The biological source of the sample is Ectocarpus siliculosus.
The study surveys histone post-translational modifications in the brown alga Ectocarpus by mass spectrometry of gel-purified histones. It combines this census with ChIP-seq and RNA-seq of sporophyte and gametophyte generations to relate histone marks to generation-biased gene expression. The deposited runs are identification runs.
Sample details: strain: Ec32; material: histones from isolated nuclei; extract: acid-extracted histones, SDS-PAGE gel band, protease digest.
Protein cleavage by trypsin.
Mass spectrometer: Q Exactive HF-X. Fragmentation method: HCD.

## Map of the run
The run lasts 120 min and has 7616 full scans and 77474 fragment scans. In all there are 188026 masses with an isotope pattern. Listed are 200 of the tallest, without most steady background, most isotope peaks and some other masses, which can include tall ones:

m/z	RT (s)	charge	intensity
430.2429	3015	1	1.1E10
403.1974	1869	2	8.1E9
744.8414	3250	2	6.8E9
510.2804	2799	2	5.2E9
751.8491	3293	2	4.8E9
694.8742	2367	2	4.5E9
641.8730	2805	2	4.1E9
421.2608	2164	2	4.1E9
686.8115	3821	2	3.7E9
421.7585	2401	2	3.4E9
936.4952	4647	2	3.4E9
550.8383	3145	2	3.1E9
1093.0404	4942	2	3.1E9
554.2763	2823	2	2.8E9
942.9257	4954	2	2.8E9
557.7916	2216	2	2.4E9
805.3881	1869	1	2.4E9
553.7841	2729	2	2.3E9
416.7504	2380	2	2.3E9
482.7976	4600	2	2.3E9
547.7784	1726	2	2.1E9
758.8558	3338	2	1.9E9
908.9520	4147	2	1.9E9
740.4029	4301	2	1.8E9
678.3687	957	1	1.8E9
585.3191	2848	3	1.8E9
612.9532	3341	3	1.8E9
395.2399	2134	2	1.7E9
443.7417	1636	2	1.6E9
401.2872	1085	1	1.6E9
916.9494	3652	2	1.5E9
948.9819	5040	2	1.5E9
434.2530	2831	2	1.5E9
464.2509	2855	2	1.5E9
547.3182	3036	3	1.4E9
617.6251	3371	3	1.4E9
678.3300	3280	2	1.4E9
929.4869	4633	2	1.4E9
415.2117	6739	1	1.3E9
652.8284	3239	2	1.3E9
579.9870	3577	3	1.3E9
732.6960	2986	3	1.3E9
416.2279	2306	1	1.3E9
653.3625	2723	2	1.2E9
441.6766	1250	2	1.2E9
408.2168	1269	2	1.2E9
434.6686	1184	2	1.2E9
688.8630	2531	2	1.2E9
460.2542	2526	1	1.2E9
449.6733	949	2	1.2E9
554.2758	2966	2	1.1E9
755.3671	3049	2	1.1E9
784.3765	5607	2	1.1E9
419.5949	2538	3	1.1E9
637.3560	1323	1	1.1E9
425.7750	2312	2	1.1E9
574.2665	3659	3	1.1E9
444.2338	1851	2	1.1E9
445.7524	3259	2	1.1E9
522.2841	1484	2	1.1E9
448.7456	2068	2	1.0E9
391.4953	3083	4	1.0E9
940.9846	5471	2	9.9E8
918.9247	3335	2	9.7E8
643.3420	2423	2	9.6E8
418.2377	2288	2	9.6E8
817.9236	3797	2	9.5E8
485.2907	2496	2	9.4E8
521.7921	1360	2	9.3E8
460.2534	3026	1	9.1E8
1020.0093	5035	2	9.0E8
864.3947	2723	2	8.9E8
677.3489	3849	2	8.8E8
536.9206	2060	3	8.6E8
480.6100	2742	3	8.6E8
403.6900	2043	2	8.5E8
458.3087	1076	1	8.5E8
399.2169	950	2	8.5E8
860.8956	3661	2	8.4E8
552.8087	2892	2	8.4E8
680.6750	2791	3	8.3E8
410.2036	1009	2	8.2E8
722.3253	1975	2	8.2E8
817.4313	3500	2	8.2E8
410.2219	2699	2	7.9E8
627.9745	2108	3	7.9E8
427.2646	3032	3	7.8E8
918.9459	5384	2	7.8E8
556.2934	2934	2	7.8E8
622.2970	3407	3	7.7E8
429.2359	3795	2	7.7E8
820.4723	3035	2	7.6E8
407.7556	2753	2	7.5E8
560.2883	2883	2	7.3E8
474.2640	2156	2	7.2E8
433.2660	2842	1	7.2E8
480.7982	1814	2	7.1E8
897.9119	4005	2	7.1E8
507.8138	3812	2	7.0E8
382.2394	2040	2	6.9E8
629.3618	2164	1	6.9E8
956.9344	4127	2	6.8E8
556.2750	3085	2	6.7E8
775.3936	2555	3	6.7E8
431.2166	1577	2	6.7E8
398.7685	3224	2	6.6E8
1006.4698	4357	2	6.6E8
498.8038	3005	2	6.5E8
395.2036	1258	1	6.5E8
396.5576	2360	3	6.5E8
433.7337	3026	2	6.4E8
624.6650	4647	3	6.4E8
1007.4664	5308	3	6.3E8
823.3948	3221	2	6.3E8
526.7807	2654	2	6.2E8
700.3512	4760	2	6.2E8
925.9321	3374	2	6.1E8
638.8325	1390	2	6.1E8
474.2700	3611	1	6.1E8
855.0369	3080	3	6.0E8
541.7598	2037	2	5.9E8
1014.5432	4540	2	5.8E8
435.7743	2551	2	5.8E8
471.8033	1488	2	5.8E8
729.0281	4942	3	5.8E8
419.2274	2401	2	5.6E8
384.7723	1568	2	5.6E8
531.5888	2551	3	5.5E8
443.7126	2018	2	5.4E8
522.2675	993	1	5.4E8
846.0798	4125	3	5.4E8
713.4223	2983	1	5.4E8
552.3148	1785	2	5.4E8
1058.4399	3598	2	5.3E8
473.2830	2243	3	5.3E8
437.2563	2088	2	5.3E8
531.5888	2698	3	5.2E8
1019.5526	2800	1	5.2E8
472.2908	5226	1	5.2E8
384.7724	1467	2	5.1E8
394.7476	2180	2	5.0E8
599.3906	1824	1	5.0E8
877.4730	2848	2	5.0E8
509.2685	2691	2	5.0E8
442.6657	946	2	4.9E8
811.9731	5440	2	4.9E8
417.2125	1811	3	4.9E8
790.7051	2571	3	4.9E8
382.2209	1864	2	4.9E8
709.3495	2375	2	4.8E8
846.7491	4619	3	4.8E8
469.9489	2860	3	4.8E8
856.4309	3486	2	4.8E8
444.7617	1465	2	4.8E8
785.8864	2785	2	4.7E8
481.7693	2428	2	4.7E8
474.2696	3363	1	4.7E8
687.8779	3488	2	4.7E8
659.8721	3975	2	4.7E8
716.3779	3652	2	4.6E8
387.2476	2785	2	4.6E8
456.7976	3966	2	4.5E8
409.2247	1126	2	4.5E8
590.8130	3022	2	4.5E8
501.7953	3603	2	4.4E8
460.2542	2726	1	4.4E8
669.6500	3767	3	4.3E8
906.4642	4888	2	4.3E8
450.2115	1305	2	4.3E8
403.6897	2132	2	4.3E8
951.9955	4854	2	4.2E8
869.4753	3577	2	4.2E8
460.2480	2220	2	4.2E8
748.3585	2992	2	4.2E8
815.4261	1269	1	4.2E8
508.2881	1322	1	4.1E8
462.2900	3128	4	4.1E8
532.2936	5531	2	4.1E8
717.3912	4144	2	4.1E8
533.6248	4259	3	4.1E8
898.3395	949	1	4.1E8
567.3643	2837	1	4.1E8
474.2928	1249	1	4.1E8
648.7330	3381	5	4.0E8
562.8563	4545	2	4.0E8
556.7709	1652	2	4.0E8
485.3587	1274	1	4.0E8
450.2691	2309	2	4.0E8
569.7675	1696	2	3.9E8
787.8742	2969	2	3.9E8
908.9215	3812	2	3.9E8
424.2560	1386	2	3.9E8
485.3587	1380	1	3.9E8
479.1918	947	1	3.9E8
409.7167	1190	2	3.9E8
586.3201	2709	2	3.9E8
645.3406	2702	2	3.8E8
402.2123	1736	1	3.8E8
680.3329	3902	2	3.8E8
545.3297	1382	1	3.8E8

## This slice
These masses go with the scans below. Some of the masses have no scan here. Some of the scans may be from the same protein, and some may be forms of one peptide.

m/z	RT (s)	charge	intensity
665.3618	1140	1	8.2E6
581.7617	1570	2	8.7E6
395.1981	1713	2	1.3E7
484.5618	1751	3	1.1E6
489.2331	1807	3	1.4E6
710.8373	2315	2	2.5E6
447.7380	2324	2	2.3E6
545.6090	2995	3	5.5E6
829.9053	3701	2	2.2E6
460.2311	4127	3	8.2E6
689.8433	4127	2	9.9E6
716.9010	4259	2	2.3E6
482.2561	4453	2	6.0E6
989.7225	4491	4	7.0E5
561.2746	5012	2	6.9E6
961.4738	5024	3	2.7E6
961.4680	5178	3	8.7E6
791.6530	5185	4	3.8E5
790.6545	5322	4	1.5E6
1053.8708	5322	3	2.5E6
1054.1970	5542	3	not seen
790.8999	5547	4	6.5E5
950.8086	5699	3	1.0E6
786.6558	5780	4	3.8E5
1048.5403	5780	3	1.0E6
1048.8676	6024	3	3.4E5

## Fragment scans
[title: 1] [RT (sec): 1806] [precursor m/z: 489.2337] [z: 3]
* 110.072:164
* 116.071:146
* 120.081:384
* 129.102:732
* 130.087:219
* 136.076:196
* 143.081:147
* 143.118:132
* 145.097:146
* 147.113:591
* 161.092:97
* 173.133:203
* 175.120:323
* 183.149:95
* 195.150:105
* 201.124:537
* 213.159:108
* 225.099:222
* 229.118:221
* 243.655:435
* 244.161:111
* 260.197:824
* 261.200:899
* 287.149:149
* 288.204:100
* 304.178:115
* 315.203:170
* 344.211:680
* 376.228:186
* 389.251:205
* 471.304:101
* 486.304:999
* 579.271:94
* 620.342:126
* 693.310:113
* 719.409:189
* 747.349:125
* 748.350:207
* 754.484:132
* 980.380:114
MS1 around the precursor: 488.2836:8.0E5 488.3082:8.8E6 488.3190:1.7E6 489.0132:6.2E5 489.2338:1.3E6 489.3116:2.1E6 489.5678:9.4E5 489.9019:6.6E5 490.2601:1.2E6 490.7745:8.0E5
Candidates:
* FRTC(pam)NDGDPTLR, medium, 75%
* none of these, very low, 25%
From: Uncharacterized protein (Esi_0023_0084, D8LIW7), if the peptide is right
Fragment ions: immonium F at 120.081 | y1+ at 175.120 | y4++ at 243.655 | b2-NH3+ at 287.149 | y2+ at 288.204 | b2+ at 304.178 | y3+ at 389.251 | y4+ at 486.304 | b4+ at 579.271 | b5+ at 693.310 | b8+ at 980.380

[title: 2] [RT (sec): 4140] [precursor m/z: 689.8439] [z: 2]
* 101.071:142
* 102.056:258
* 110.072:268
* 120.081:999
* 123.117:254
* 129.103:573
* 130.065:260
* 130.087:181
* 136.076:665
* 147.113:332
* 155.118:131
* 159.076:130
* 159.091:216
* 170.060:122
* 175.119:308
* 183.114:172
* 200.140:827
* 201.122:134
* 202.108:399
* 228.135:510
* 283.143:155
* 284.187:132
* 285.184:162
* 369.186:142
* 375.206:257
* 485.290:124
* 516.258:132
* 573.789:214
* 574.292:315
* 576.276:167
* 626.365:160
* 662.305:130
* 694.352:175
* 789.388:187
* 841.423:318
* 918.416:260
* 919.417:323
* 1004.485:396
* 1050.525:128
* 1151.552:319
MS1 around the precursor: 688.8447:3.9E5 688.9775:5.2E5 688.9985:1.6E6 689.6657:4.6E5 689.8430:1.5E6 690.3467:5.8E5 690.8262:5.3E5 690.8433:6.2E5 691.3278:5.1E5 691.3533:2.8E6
Candidates:
* NLFYFFDREK, high, 99%
From: Uncharacterized protein (Esi_0023_0084, D8LIW7)
Fragment ions: immonium E at 102.056 | immonium F at 120.081 | y1-H2O+ at 129.103 | y1-NH3+ at 130.087 | immonium Y at 136.076 | y1+ at 147.113 | a2+ at 200.140 | b2+ at 228.135 | b3+ at 375.206 | y8++ at 576.276 | y5+ at 694.352 | y6+ at 841.423 | y7+ at 1004.485 | y8+ at 1151.552

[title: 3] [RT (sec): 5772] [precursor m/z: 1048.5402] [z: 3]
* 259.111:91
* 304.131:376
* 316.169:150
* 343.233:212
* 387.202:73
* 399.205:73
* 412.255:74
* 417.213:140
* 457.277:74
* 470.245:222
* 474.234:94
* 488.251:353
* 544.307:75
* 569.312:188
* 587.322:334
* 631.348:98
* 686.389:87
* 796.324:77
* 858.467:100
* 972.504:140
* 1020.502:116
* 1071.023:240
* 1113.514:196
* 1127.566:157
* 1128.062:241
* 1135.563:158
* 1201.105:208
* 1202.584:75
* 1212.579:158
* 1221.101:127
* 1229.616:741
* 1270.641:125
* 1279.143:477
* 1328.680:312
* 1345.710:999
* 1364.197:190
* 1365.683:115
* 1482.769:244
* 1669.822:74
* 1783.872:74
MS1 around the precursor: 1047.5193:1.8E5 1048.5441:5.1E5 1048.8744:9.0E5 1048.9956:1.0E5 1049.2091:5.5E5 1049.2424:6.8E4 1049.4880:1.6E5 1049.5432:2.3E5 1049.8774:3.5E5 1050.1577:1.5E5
Candidates:
* TAMLAVVGFLTQENWHPLYNGGLSSNPVK, high, 99%
From: Light harvesting complex protein (LHCP23, D7G8V9)
Fragment ions: b3+ at 304.131 | y6++ at 316.169 | y3+ at 343.233 | b4-H2O+ at 399.205 | b4+ at 417.213 | y4+ at 457.277 | b5-H2O+ at 470.245 | b5+ at 488.251 | y5+ at 544.307 | b6-H2O+ at 569.312 | b6+ at 587.322 | y6+ at 631.348 | b7+ at 686.389 | y9+ at 858.467 | y10+ at 972.504 | y18++ at 1020.502 | y19++ at 1071.023 | y20++ at 1127.566 | y20++ 13C at 1128.062 | y11+ at 1135.563 | y21++ at 1201.105 | y22-NH3++ at 1221.101 | y22++ at 1229.616 | y23-NH3++ at 1270.641 | y23++ at 1279.143 | y24++ at 1328.680 | y13+ at 1345.710 | y25++ at 1364.197 | y14+ at 1482.769

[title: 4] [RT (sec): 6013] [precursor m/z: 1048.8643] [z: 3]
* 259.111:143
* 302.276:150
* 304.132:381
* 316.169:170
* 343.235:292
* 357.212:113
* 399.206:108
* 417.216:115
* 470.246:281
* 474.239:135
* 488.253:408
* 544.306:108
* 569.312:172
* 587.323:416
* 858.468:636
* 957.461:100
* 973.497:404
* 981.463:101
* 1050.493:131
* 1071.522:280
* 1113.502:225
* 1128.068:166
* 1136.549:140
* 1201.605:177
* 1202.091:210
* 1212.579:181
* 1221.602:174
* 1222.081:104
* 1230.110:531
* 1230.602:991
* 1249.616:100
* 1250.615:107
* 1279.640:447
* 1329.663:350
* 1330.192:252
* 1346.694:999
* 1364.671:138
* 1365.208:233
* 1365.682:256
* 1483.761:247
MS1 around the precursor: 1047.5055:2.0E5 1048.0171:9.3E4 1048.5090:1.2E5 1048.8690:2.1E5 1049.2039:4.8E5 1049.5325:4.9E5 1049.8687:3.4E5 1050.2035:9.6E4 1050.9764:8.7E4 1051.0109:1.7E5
Against scan 3, this peptide measures about 0.97 Da heavier. Shared peaks include that scan's b3+, b4+, b5+, b6+, y3+, y5+, y6++ and y9+. Moved by the same mass, divided by the ion's charge: scan 3's y10+ to 973.497, y11+ to 1136.549, y13+ to 1346.694, y14+ to 1483.761, y19++ to 1071.522.
Candidates:
* TAMLAVVGFLTQENWHPLYN(deam)GGLSSNPVK, high, 99%
From: Light harvesting complex protein (LHCP23, D7G8V9)
Fragment ions: b3+ at 304.132 | y6++ at 316.169 | y3+ at 343.235 | b4-H2O+ at 399.206 | b4+ at 417.216 | b5-H2O+ at 470.246 | b5+ at 488.253 | y5+ at 544.306 | b6-H2O+ at 569.312 | b6+ at 587.323 | y9+ at 858.468 | y10+ at 973.497 | y19++ at 1071.522 | y20++ at 1128.068 | y11+ at 1136.549 | y21++ at 1201.605 | y22-NH3++ at 1221.602 | y22++ at 1230.110 | y22++ 13C at 1230.602 | y23++ at 1279.640 | y13-NH3+ at 1329.663 | y13+ at 1346.694 | y25++ at 1364.671 | y14+ at 1483.761

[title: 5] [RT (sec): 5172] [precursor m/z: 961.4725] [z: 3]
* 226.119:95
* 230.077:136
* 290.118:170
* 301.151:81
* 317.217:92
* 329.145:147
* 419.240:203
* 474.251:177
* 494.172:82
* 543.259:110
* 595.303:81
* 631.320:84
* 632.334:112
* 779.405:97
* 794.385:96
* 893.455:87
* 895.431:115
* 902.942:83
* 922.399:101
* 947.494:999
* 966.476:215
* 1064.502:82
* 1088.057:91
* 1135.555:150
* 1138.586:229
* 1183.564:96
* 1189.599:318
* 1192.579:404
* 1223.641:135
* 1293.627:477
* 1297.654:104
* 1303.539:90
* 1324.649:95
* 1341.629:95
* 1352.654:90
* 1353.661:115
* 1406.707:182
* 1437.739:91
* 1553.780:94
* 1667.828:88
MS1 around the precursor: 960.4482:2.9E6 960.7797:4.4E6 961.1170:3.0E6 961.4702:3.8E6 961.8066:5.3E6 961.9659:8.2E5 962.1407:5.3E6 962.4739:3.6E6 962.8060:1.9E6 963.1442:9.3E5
Candidates:
* AAM(ox)M(ox)GITGLVTHNFLTGGMPAFEQISR, high, 99%
From: Light harvesting complex protein (LHCP23, D7G8V9)
Fragment ions: b3-CH4SO+ at 226.119 | b3+ at 290.118 | y8++ at 474.251 | b5+ at 494.172 | b6-CH4SO+ at 543.259 | y5+ at 632.334 | y6+ at 779.405 | b18++ at 902.942 | y8+ at 947.494 | y20++ at 1088.057 | y10+ at 1135.555 | y21++ at 1138.586 | y11+ at 1192.579 | y23++ at 1223.641 | y12+ at 1293.627 | y13+ at 1406.707 | y14+ at 1553.780 | y15+ at 1667.828

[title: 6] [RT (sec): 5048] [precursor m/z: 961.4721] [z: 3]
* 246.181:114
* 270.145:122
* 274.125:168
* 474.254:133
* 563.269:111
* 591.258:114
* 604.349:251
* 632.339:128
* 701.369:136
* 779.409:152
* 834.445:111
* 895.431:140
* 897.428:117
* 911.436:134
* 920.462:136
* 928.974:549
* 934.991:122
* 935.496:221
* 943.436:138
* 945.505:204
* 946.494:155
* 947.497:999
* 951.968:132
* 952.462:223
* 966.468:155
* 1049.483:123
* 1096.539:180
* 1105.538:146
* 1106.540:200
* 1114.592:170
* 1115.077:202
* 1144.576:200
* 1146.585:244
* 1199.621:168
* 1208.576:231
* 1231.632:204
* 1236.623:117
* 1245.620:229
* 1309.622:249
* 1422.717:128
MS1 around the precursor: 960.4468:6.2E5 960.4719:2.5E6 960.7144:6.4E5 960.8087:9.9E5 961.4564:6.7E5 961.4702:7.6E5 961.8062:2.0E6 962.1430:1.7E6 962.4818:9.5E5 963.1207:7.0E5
The same precursor as scan 5, but 2 min earlier. A modification may sit on another residue here, which would move the fragments between the two sites. The peaks in common include scan 5's y5+, y6+, y8+ and y8++.
Candidates:
* AAMM(ox)GITGLVTHNFLTGGM(ox)PAFEQISR, fairly high, 85%
* AAM(ox)MGITGLVTHNFLTGGM(ox)PAFEQISR, very low, 5%
Positional isomers that this scan does not fully resolve.
From: Light harvesting complex protein (LHCP23, D7G8V9)
Fragment ions, taking the likeliest candidate: b3+ at 274.125 | y8++ at 474.254 | a6+ at 563.269 | b6+ at 591.258 | y5+ at 632.339 | y6+ at 779.409 | y8+ at 947.497 | y17-H2O++ at 952.462 | y11-CH4SO+ at 1144.576 | y21++ at 1146.585 | y11+ at 1208.576 | y23++ at 1231.632 | y12-CH4SO+ at 1245.620 | y12+ at 1309.622 | y13+ at 1422.717

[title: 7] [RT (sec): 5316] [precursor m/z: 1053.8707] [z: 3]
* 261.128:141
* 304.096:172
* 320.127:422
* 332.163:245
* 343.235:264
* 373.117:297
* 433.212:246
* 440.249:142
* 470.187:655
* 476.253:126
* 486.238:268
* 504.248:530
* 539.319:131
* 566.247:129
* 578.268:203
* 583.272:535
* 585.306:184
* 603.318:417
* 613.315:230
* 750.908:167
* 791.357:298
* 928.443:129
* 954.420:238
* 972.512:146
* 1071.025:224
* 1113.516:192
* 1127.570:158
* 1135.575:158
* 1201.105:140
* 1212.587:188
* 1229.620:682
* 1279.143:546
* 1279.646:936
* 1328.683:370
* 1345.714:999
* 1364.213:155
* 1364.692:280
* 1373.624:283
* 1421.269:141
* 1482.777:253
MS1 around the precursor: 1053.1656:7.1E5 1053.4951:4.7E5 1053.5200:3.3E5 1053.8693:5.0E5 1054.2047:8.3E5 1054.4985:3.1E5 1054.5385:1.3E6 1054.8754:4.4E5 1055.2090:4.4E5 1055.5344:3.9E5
Relative to scan 3, the neutral mass is about 15.99 Da heavier. Shared peaks include scan 3's y14+, y19++, y20++, y21++, y22++, y23++, y24++ and y25++. Moved by the same mass: scan 3's b3+ to 320.127, b4+ to 433.212, b5+ to 504.248, b6+ to 603.318.
Candidates:
* TAM(ox)LAVVGFLTQENWHPLYNGGLSSNPVK, fairly high, 90%
From: Light harvesting complex protein (LHCP23, D7G8V9)
Fragment ions: internal M(ox)L at 261.128 | b3+ at 320.127 | internal AM(ox)L at 332.163 | y3+ at 343.235 | b4+ at 433.212 | y4-NH3+ at 440.249 | a5+ at 476.253 | b5-H2O+ at 486.238 | b5+ at 504.248 | b6-CH4SO+ at 539.319 | b6-H2O+ at 585.306 | b6+ at 603.318 | y10+ at 972.512 | y19++ at 1071.025 | y20++ at 1127.570 | y11+ at 1135.575 | y21++ at 1201.105 | y22++ at 1229.620 | y23++ at 1279.143 | y23++ 13C at 1279.646 | y24++ at 1328.683 | y13+ at 1345.714 | y25++ at 1364.213 | y14+ at 1482.777

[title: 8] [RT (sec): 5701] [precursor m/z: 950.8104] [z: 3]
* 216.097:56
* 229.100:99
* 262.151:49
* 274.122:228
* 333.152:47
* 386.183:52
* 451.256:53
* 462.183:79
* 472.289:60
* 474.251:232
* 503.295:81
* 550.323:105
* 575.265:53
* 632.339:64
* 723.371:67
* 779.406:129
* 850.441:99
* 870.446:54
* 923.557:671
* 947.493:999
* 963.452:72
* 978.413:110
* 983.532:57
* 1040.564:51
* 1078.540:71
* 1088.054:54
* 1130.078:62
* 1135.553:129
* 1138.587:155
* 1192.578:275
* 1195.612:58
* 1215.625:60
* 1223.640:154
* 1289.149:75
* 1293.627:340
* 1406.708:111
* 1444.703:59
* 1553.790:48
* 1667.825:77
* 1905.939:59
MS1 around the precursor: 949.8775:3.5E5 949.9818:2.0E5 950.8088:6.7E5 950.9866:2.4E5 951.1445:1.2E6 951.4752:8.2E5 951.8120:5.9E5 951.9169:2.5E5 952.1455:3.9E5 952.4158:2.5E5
Against scan 6, this peptide measures about 31.99 Da lighter. Shared peaks include that scan's b3+, y5+, y6+, y8+ and y8++.
Candidates:
* AAMMGITGLVTHNFLTGGMPAFEQISR, high, 99%
From: Light harvesting complex protein (LHCP23, D7G8V9)
Fragment ions: internal TGG at 216.097 | internal MP at 229.100 | y2+ at 262.151 | b3+ at 274.122 | b5+ at 462.183 | y8++ at 474.251 | y4+ at 503.295 | b6+ at 575.265 | y5+ at 632.339 | y6+ at 779.406 | y7+ at 850.441 | y8+ at 947.493 | y9+ at 1078.540 | y20++ at 1088.054 | y21-NH3++ at 1130.078 | y10+ at 1135.553 | y21++ at 1138.587 | y11+ at 1192.578 | y23++ at 1223.640 | y24++ at 1289.149 | y12+ at 1293.627 | y13+ at 1406.708 | b14+ at 1444.703 | y14+ at 1553.790 | y15+ at 1667.825 | y17+ at 1905.939

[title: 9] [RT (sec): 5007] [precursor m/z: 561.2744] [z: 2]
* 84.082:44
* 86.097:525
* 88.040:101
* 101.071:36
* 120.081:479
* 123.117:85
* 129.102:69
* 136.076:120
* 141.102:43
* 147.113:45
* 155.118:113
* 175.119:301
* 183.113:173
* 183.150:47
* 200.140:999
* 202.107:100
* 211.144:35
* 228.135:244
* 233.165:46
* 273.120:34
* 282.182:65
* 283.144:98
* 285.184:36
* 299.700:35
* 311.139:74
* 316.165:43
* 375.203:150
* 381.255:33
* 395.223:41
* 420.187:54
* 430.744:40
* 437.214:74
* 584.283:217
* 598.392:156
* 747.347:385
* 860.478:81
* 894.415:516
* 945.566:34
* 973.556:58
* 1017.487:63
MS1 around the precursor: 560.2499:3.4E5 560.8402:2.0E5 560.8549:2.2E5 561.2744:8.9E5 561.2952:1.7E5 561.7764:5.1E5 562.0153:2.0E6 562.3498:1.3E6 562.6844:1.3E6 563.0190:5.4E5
Against scan 2, the neutral mass is about 257.14 Da lighter. Recurring here: that scan's b2+ and b3+. Shifted by that mass: that scan's y5+ to 437.214 (y3+ here), y6+ to 584.283 (y4+ here), y7+ to 747.347 (y5+ here), y8+ to 894.415 (y6+ here).
Candidates:
* NLFYFFDR, high, 99%
From: Uncharacterized protein (Esi_0023_0084, D8LIW7)
Fragment ions: immonium L/I at 86.097 | immonium D at 88.040 | immonium F at 120.081 | immonium Y at 136.076 | y1+ at 175.119 | a2+ at 200.140 | b2+ at 228.135 | y2-NH3+ at 273.120 | internal FY-CO at 283.144 | internal FY at 311.139 | b3+ at 375.203 | y3-NH3+ at 420.187 | y3+ at 437.214 | y4+ at 584.283 | y5+ at 747.347 | y6+ at 894.415

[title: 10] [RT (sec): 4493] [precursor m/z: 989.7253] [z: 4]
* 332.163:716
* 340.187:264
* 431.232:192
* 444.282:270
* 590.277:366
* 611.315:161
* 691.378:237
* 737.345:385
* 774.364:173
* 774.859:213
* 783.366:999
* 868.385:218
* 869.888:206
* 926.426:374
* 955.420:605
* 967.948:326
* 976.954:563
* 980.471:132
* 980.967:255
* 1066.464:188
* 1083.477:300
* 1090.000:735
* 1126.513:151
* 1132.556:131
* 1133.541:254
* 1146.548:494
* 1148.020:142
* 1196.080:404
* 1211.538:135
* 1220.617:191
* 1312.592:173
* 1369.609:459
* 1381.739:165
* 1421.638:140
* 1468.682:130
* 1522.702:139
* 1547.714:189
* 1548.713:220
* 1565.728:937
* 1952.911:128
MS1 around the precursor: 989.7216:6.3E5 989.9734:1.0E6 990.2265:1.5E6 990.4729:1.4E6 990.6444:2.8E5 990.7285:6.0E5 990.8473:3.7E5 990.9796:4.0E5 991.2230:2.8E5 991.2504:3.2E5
Candidates:
* AIM(ox)VPC(cam)SE(me)GHEHVNFITPEIVPVGTQQSMFGEQEK, low, 40%
* AIM(ox)VPC(cam)SEGHE(me)HVNFITPEIVPVGTQQSMFGEQEK, low, 40%
* none of these, very low, 20%
Positional isomers that this scan does not fully resolve.
From: Uncharacterized protein (Esi_0023_0084, D8LIW7)
Fragment ions, taking the likeliest candidate: b3+ at 332.163 | internal PEI at 340.187 | b4+ at 431.232 | y5+ at 590.277 | internal PVGTQQ at 611.315 | y6+ at 737.345 | y14-H2O++ at 774.364 | y14-NH3++ at 774.859 | y14++ at 783.366 | y7+ at 868.385 | b15++ at 869.888 | b16++ at 926.426 | y8+ at 955.420 | b17-H2O++ at 967.948 | b17++ at 976.954 | y9-NH3+ at 1066.464 | y9+ at 1083.477 | b19++ at 1090.000 | b20++ at 1146.548 | b21++ at 1196.080 | y10+ at 1211.538 | y11+ at 1312.592 | y12+ at 1369.609 | y13+ at 1468.682 | y14-H2O+ at 1547.714 | y14-NH3+ at 1548.713 | y14+ at 1565.728 | b17+ at 1952.911

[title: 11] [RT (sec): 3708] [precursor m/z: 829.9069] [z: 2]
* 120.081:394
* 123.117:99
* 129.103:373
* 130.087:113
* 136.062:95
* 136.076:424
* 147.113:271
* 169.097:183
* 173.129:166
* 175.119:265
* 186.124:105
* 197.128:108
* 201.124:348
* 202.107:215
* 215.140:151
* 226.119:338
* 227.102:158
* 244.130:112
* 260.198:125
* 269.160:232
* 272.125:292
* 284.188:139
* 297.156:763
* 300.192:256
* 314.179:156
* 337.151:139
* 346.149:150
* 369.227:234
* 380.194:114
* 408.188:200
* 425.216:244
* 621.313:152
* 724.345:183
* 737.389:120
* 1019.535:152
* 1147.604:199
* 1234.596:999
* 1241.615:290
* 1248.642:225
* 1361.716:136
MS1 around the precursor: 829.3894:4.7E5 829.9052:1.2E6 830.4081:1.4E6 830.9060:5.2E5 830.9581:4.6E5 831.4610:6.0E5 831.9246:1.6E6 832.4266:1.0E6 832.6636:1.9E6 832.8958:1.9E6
Candidates:
* AGPAQPGDDLGSGFELK, fairly high, 90%
From: phosphoglucomutase (alpha-D-glucose-1,6-bisphosphate-dependent) (Esi_0002_0317, D7FQE9)
Fragment ions: immonium F at 120.081 | y1-H2O+ at 129.103 | y1-NH3+ at 130.087 | y1+ at 147.113 | b3+ at 226.119 | y2+ at 260.198 | a4+ at 269.160 | b4+ at 297.156 | b5-NH3+ at 408.188 | b5+ at 425.216 | y7+ at 737.389 | y12+ at 1234.596

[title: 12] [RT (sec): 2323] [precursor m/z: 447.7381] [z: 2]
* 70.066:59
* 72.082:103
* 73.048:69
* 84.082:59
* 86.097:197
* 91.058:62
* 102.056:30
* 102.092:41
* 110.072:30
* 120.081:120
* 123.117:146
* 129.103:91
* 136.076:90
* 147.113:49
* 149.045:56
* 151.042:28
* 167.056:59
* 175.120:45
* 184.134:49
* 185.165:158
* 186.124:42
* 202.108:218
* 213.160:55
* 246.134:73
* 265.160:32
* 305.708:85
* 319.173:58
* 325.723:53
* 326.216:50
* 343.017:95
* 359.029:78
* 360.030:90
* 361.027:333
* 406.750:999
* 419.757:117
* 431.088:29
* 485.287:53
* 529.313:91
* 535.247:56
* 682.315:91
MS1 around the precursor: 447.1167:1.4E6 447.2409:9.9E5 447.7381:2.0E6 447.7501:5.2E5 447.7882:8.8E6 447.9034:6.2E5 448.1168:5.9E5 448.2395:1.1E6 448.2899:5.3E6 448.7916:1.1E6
Candidates:
* VLFTDGSR, high, 98%
From: phosphoglucomutase (alpha-D-glucose-1,6-bisphosphate-dependent) (Esi_0002_0317, D7FQE9)
Fragment ions: immonium V at 72.082 | immonium L/I at 86.097 | immonium F at 120.081 | y1+ at 175.120 | a2+ at 185.165 | b2+ at 213.160 | y3+ at 319.173 | y5+ at 535.247 | y6+ at 682.315

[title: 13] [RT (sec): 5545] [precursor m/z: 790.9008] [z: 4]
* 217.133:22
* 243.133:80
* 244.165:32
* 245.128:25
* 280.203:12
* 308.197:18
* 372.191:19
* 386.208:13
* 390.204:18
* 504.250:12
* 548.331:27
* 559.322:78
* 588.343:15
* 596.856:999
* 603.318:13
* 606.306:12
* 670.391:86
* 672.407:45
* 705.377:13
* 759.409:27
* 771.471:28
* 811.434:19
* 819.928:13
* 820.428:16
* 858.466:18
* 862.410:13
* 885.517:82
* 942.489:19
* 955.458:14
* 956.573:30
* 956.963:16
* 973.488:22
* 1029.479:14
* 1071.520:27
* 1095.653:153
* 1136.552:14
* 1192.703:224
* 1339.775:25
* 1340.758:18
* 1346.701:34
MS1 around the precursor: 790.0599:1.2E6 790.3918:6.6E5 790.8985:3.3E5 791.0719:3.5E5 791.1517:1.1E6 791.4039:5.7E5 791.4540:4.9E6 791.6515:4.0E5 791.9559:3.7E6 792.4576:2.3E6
Compared with scan 7, this peptide measures about 0.98 Da heavier. Shared peaks include scan 7's b5+ and b6+. Shifted by that mass, divided by the ion's charge: scan 7's y10+ to 973.488, y11+ to 1136.552, y13+ to 1346.701, y19++ to 1071.520.
Candidates:
* TAM(ox)LAVVGFLTQENWHPLYN(deam)GGLSSNPVK, fairly high, 85%
* none of these, very low, 15%
From: Light harvesting complex protein (LHCP23, D7G8V9)
Fragment ions: b5+ at 504.250 | b6+ at 603.318 | b8+ at 759.409 | y9+ at 858.466 | y17++ at 956.963 | y10+ at 973.488 | y19++ at 1071.520 | y11+ at 1136.552 | y13+ at 1346.701

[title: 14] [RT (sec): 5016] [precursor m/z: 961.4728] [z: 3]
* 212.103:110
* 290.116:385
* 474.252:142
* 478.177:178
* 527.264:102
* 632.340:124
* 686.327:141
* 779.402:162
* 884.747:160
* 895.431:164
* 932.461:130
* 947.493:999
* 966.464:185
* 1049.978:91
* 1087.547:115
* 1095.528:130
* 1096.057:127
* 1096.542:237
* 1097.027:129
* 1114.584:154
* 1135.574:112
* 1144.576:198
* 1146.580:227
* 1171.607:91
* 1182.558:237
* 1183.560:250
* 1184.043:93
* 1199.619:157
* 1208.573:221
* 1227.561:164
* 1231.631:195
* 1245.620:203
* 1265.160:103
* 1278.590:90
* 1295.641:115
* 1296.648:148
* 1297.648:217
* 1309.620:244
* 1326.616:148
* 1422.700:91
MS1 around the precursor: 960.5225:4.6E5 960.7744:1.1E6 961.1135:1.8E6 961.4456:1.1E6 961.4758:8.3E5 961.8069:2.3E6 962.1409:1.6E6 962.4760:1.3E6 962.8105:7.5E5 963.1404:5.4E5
Same precursor as scan 5, but 3 min earlier. A modification may sit on another residue here, which would move the fragments between the two sites. Shared peaks include scan 5's b3+, y5+, y6+, y8+ and y8++.
Candidates:
* AAM(ox)MGITGLVTHNFLTGGM(ox)PAFEQISR, fairly high, 85%
* none of these, very low, 15%
From: Light harvesting complex protein (LHCP23, D7G8V9)
Fragment ions: b3+ at 290.116 | y8++ at 474.252 | b5+ at 478.177 | b6-CH4SO+ at 527.264 | y5+ at 632.340 | y6+ at 779.402 | y8+ at 947.493 | y20-NH3++ at 1087.547 | y20++ at 1096.057 | y11-CH4SO+ at 1144.576 | y21++ at 1146.580 | y11+ at 1208.573 | y23++ at 1231.631 | y12-CH4SO+ at 1245.620 | b13-H2O+ at 1295.641 | b13-H2O+ 13C at 1296.648 | b13-H2O+ 13C2 at 1297.648 | y12+ at 1309.620 | y13+ at 1422.700

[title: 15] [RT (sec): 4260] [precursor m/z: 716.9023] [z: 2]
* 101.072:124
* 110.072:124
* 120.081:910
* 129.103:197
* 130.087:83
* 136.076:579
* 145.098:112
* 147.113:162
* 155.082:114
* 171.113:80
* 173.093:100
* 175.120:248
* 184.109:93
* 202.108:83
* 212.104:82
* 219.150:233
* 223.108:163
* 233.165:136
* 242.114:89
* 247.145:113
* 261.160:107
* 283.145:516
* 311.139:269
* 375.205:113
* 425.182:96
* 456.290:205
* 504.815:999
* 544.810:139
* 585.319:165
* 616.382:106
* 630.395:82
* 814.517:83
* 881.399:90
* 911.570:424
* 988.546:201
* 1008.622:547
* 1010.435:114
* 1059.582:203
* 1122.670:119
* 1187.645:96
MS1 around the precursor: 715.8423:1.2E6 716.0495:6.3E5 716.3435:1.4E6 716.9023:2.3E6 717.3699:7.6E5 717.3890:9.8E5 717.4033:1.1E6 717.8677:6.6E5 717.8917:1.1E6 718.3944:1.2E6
Candidates:
* FYNPPAIQTIIR, high, 99%
From: phosphoglucomutase (alpha-D-glucose-1,6-bisphosphate-dependent) (Esi_0002_0317, D7FQE9)
Fragment ions: immonium Q at 101.072 | immonium F at 120.081 | immonium Y at 136.076 | y1+ at 175.120 | internal NP-CO at 184.109 | internal NP at 212.104 | a2+ at 283.145 | b2+ at 311.139 | b3+ at 425.182 | y8++ at 456.290 | y9++ at 504.815 | y5+ at 630.395 | y7+ at 814.517 | y8+ at 911.570 | y9+ at 1008.622 | y10+ at 1122.670
Looks chimeric with: FVQAGSEVSALLGR/2 at m/z 717.39, with b2+ at 247.145 | b3+ at 375.205 | y6+ at 616.382 | y10+ at 988.546 | y11+ at 1059.582 | y12+ at 1187.645

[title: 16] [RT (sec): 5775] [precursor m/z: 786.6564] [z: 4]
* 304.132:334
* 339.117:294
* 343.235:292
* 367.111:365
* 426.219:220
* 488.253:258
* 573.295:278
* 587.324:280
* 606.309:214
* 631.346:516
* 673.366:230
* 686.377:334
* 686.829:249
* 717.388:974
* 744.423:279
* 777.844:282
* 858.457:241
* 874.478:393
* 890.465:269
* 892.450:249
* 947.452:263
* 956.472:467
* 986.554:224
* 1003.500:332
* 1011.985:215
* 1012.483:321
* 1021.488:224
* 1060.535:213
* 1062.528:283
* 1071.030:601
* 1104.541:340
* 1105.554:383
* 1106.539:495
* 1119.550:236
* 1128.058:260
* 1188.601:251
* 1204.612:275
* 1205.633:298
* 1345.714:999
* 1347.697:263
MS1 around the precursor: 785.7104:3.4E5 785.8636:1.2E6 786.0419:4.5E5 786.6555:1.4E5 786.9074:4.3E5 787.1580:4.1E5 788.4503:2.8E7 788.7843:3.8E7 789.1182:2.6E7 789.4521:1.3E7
The same neutral mass as scan 3, at another charge and at about the same time. The peaks in common include scan 3's b5+, b6+, b7+, y3+, y6+, y9+, y13+ and y19++.
Candidates:
* TAMLAVVGFLTQENWHPLYNGGLSSNPVK, fairly high, 90%
From: Light harvesting complex protein (LHCP23, D7G8V9)
Fragment ions: b3+ at 304.132 | y3+ at 343.235 | b5+ at 488.253 | b6+ at 587.324 | y6+ at 631.346 | y13++ at 673.366 | b7+ at 686.377 | y7+ at 744.423 | y9+ at 858.457 | b9+ at 890.465 | y17-H2O++ at 947.452 | y17++ at 956.472 | y18-NH3++ at 1011.985 | y18-NH3++ 13C at 1012.483 | y19-NH3++ at 1062.528 | y19++ at 1071.030 | y13+ at 1345.714

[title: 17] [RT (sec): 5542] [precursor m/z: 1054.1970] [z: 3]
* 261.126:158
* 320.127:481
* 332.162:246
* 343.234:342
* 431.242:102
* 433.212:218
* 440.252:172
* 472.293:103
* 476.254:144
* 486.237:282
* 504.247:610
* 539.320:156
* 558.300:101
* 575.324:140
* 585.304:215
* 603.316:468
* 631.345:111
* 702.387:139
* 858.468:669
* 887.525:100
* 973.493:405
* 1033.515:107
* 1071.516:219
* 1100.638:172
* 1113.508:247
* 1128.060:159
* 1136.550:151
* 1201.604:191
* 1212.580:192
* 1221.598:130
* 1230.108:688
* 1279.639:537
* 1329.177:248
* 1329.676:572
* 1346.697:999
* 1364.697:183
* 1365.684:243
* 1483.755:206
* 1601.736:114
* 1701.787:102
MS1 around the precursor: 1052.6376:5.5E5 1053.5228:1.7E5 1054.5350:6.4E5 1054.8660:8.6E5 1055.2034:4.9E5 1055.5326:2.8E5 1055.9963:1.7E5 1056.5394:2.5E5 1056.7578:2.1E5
The same neutral mass as scan 13, at another charge and at about the same time. Shared peaks include that scan's b5+, b6+, y9+, y10+, y11+, y13+ and y19++.
Candidates:
* TAM(ox)LAVVGFLTQENWHPLYN(deam)GGLSSNPVK, high, 99%
From: Light harvesting complex protein (LHCP23, D7G8V9)
Fragment ions: internal M(ox)L at 261.126 | b3+ at 320.127 | internal AM(ox)L at 332.162 | y3+ at 343.234 | b4+ at 433.212 | y4-NH3+ at 440.252 | a5+ at 476.254 | b5-H2O+ at 486.237 | b5+ at 504.247 | b6-CH4SO+ at 539.320 | a6+ at 575.324 | b6-H2O+ at 585.304 | b6+ at 603.316 | y6+ at 631.345 | b7+ at 702.387 | y9+ at 858.468 | y10+ at 973.493 | y19++ at 1071.516 | y20++ at 1128.060 | y11+ at 1136.550 | y21++ at 1201.604 | y22-NH3++ at 1221.598 | y22++ at 1230.108 | y23++ at 1279.639 | y24++ at 1329.177 | y13-NH3+ at 1329.676 | y13+ at 1346.697 | y25++ at 1364.697 | y14+ at 1483.755

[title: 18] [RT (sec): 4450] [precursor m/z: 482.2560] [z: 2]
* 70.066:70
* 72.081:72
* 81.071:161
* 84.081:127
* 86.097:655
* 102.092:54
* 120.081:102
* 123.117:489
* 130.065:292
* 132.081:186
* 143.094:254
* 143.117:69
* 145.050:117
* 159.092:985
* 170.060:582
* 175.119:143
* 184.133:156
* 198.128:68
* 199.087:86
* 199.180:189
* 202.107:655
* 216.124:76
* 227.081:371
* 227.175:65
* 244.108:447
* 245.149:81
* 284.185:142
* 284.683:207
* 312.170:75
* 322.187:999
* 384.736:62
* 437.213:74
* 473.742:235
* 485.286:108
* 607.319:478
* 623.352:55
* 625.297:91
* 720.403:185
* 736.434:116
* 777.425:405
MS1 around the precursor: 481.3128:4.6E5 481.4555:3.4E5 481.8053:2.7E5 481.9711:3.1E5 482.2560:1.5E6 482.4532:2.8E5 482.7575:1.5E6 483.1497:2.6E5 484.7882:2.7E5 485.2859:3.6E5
Candidates:
* WGIGIDFR, high, 99%
From: Uncharacterized protein (Esi_0023_0084, D8LIW7)
Fragment ions: immonium L/I at 86.097 | immonium F at 120.081 | immonium W at 159.092 | y1+ at 175.119 | b2+ at 244.108 | y2+ at 322.187 | y3+ at 437.213 | precursor-NH3++ at 473.742 | y5+ at 607.319 | y6+ at 720.403 | y7+ at 777.425

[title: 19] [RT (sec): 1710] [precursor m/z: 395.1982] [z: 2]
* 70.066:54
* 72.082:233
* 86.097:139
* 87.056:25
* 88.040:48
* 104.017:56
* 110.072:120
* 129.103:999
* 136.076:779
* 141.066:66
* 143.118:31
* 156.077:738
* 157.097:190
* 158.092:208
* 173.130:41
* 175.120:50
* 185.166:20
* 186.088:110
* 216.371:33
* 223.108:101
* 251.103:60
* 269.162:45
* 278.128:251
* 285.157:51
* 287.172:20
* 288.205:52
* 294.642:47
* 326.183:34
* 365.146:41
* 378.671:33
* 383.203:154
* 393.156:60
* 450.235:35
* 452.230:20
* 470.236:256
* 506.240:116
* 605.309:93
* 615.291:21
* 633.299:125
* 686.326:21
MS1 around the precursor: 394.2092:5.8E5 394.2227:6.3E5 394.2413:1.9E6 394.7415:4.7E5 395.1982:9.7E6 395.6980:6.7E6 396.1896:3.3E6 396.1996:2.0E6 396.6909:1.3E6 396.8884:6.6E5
Candidates:
* GVYSGGIH, high, 99%
From: Light harvesting complex protein (LHCP23, D7G8V9)
Fragment ions: immonium V at 72.082 | immonium L/I at 86.097 | immonium H at 110.072 | a2+ at 129.103 | immonium Y at 136.076 | y1+ at 156.077 | b2+ at 157.097 | internal YS-CO at 223.108 | internal YS at 251.103 | y2+ at 269.162 | y3+ at 326.183 | internal YSGG at 365.146 | y4+ at 383.203 | y5-H2O+ at 452.230 | y5+ at 470.236 | y6-H2O+ at 615.291 | y6+ at 633.299

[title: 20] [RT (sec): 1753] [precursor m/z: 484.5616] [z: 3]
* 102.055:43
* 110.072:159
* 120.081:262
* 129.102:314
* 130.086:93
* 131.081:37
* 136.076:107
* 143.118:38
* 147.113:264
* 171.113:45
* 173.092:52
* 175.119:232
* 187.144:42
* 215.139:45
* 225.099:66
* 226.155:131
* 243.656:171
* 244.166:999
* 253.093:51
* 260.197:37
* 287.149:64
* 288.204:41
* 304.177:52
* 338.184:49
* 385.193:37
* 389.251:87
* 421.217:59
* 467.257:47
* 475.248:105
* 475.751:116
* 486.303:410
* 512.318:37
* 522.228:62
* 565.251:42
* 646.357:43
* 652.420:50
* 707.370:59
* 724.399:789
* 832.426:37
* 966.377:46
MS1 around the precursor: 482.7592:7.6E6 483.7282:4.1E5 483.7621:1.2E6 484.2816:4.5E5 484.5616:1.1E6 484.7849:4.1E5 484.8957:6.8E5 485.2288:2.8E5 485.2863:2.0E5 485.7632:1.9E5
Candidates:
* FRTC(cam)NDGDPTLR, high, 99%
From: Uncharacterized protein (Esi_0023_0084, D8LIW7)
Fragment ions: immonium F at 120.081 | y1+ at 175.119 | y4++ at 243.656 | b2-NH3+ at 287.149 | y2+ at 288.204 | b2+ at 304.177 | y3+ at 389.251 | y4+ at 486.303 | b4+ at 565.251 | b8+ at 966.377

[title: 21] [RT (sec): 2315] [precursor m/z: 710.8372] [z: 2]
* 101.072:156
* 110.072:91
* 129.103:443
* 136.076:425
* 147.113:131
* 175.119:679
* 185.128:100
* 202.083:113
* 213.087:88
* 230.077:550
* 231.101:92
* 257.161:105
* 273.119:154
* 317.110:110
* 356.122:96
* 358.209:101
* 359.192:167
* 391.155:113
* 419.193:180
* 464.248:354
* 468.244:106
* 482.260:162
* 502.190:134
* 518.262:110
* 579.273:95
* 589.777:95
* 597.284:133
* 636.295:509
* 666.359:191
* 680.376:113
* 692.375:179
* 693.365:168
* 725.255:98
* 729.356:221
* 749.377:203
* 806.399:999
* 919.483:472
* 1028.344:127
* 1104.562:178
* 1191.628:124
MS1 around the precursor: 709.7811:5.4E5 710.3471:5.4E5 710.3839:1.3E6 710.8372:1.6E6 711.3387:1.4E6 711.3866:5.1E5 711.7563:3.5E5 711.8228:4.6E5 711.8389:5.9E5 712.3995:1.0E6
Candidates:
* NDSGQLGLGDTSTR, high, 99%
From: RCC1-like domain-containing protein (Esi_0227_0022, D7FS37)
Fragment ions: immonium Q at 101.072 | y1+ at 175.119 | a2+ at 202.083 | b2+ at 230.077 | internal SGQ at 273.119 | b3+ at 317.110 | b4-H2O+ at 356.122 | y4+ at 464.248 | b5+ at 502.190 | y5+ at 579.273 | y6+ at 636.295 | y7+ at 749.377 | y8+ at 806.399 | y9+ at 919.483 | y11+ at 1104.562

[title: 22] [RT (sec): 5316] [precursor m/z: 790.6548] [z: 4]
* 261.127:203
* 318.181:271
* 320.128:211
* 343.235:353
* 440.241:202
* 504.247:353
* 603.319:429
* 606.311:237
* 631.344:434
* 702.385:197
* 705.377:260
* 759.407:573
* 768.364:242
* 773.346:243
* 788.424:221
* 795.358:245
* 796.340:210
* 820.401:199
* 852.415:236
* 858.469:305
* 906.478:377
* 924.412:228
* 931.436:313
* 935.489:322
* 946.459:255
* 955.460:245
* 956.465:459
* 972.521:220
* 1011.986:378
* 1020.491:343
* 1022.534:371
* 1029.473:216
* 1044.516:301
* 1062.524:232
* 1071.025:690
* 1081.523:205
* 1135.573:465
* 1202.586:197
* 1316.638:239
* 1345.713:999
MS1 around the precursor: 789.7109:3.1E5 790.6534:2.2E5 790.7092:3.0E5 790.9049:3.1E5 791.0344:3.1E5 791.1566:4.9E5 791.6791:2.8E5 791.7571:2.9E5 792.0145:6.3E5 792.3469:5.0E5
Same neutral mass as scan 7, in a different charge state and at about the same time. Recurring here: scan 7's b3+, b5+, b6+, y3+, y10+, y11+, y13+ and y19++.
Candidates:
* TAM(ox)LAVVGFLTQENWHPLYNGGLSSNPVK, high, 99%
From: Light harvesting complex protein (LHCP23, D7G8V9)
Fragment ions: internal M(ox)L at 261.127 | internal GFL at 318.181 | b3+ at 320.128 | y3+ at 343.235 | b5+ at 504.247 | b6+ at 603.319 | y6+ at 631.344 | b7+ at 702.385 | b8+ at 759.407 | y9+ at 858.469 | b9+ at 906.478 | b17++ at 956.465 | y10+ at 972.521 | y18-NH3++ at 1011.986 | y18++ at 1020.491 | y19-NH3++ at 1062.524 | y19++ at 1071.025 | y11+ at 1135.573 | y13+ at 1345.713

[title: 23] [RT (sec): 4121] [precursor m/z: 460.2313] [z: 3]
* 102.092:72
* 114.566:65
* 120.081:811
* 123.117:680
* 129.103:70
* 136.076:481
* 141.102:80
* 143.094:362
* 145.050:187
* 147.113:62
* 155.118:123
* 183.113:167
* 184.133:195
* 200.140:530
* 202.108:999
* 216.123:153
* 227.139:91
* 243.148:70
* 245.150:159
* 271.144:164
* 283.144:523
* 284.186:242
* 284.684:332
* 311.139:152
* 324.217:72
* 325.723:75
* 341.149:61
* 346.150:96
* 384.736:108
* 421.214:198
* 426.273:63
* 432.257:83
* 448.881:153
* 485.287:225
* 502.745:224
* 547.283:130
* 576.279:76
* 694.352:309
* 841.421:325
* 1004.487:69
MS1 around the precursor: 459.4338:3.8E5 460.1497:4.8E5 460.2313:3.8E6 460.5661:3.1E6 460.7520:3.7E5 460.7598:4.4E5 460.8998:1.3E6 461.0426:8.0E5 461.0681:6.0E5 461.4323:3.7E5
The same neutral mass as scan 2, in a different charge state and at about the same time. The peaks in common include scan 2's y1+, y5+, y6+, y7+ and y8++.
Candidates:
* NLFYFFDREK, high, 99%
From: Uncharacterized protein (Esi_0023_0084, D8LIW7)
Fragment ions: immonium F at 120.081 | y1-H2O+ at 129.103 | immonium Y at 136.076 | y1+ at 147.113 | a2+ at 200.140 | y6++ at 421.214 | y3+ at 432.257 | y7++ at 502.745 | y4+ at 547.283 | y8++ at 576.279 | y5+ at 694.352 | y6+ at 841.421 | y7+ at 1004.487

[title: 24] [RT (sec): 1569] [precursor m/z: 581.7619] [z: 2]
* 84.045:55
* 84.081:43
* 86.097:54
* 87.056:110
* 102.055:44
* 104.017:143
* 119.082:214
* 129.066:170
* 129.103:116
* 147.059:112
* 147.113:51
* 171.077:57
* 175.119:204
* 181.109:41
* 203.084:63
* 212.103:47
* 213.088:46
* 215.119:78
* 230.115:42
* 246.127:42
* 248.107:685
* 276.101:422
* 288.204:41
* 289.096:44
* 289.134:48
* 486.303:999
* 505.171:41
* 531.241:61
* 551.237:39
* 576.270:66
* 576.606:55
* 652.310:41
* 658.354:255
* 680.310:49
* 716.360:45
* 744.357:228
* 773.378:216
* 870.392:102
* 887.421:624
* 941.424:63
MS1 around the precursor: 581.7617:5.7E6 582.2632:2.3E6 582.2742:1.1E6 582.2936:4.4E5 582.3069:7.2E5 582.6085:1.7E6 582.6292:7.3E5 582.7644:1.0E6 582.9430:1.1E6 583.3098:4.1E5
Compared with scan 20, the neutral mass is about 289.15 Da lighter. Shared peaks include that scan's y1+, y2+ and y4+. Shifted by that mass: scan 20's b4+ to 276.101 (b2+ here).
Candidates:
* TC(pam)NDGDPTLR, fairly high, 90%
From: Uncharacterized protein (Esi_0023_0084, D8LIW7)
Fragment ions: immonium L/I at 86.097 | immonium N at 87.056 | y1+ at 175.119 | internal DP at 213.088 | a2+ at 248.107 | b2+ at 276.101 | y2+ at 288.204 | internal C(pam)N at 289.096 | y4+ at 486.303 | b4+ at 505.171 | y9++ at 531.241 | y6+ at 658.354 | y7+ at 773.378 | y8-NH3+ at 870.392 | y8+ at 887.421

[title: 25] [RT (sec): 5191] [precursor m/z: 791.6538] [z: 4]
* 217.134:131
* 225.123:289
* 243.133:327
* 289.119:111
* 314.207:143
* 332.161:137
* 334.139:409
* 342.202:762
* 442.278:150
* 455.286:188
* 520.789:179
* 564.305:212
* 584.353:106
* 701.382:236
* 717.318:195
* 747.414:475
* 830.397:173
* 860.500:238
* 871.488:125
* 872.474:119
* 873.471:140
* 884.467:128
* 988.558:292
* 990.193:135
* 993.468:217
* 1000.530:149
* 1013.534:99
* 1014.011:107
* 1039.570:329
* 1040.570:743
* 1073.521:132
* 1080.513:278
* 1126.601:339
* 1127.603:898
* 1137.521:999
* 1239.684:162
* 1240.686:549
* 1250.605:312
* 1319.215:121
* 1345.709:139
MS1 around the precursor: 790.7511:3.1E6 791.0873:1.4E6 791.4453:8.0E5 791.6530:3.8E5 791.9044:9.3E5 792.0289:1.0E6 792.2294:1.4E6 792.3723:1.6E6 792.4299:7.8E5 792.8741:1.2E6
Candidates: no confident match

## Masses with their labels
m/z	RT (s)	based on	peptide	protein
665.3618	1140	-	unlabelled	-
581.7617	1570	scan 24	TC(pam)NDGDPTLR	Uncharacterized protein (D8LIW7)
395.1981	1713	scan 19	GVYSGGIH	LHCP23
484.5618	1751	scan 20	FRTC(cam)NDGDPTLR	Uncharacterized protein (D8LIW7)
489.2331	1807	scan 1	FRTC(pam)NDGDPTLR (uncertain)	Uncharacterized protein (D8LIW7), if the peptide is right
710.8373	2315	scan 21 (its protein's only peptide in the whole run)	NDSGQLGLGDTSTR	RCC1-like domain-containing protein (D7FS37) (rests on one peptide)
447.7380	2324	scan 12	VLFTDGSR	phosphoglucomutase (alpha-D-glucose-1,6-bisphosphate-dependent) (D7FQE9)
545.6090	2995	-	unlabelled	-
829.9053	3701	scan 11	AGPAQPGDDLGSGFELK	phosphoglucomutase (alpha-D-glucose-1,6-bisphosphate-dependent) (D7FQE9)
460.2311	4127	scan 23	NLFYFFDREK	Uncharacterized protein (D8LIW7)
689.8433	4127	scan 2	NLFYFFDREK	Uncharacterized protein (D8LIW7)
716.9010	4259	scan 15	FYNPPAIQTIIR	phosphoglucomutase (alpha-D-glucose-1,6-bisphosphate-dependent) (D7FQE9)
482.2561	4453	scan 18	WGIGIDFR	Uncharacterized protein (D8LIW7)
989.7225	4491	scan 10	AIM(ox)VPC(cam)SE(me)GHEHVNFITPEIVPVGTQQSMFGEQEK (site uncertain)	Uncharacterized protein (D8LIW7)
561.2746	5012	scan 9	NLFYFFDR	Uncharacterized protein (D8LIW7)
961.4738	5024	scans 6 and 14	AAM(ox)MGITGLVTHNFLTGGM(ox)PAFEQISR	LHCP23
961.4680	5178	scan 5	AAM(ox)M(ox)GITGLVTHNFLTGGMPAFEQISR	LHCP23
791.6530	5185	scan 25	unlabelled	-
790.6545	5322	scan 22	TAM(ox)LAVVGFLTQENWHPLYNGGLSSNPVK	LHCP23
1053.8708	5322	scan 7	TAM(ox)LAVVGFLTQENWHPLYNGGLSSNPVK	LHCP23
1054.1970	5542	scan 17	TAM(ox)LAVVGFLTQENWHPLYN(deam)GGLSSNPVK	LHCP23
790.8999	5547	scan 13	TAM(ox)LAVVGFLTQENWHPLYN(deam)GGLSSNPVK	LHCP23
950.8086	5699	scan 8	AAMMGITGLVTHNFLTGGMPAFEQISR	LHCP23
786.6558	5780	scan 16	TAMLAVVGFLTQENWHPLYNGGLSSNPVK	LHCP23
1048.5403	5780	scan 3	TAMLAVVGFLTQENWHPLYNGGLSSNPVK	LHCP23
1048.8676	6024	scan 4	TAMLAVVGFLTQENWHPLYN(deam)GGLSSNPVK	LHCP23

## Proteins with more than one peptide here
- Scans 2, 9, 10, 18, 20, 23 and 24: 6 peptides of Uncharacterized protein (Esi_0023_0084, D8LIW7). These scans cover residues 16-35, 42-51 and 96-130 of its 143 residues. Scan 1 may belong here too.
- Scans 3, 4, 5, 6, 7, 8, 13, 14, 16, 17, 19 and 22: 3 peptides of Light harvesting complex protein (LHCP23, D7G8V9). These scans cover residues 83-111 and 178-212 of its 212 residues.
- Scans 11, 12 and 15: 3 peptides of phosphoglucomutase (alpha-D-glucose-1,6-bisphosphate-dependent) (Esi_0002_0317, D7FQE9). These scans cover residues 91-102, 509-525 and 548-555 of its 618 residues.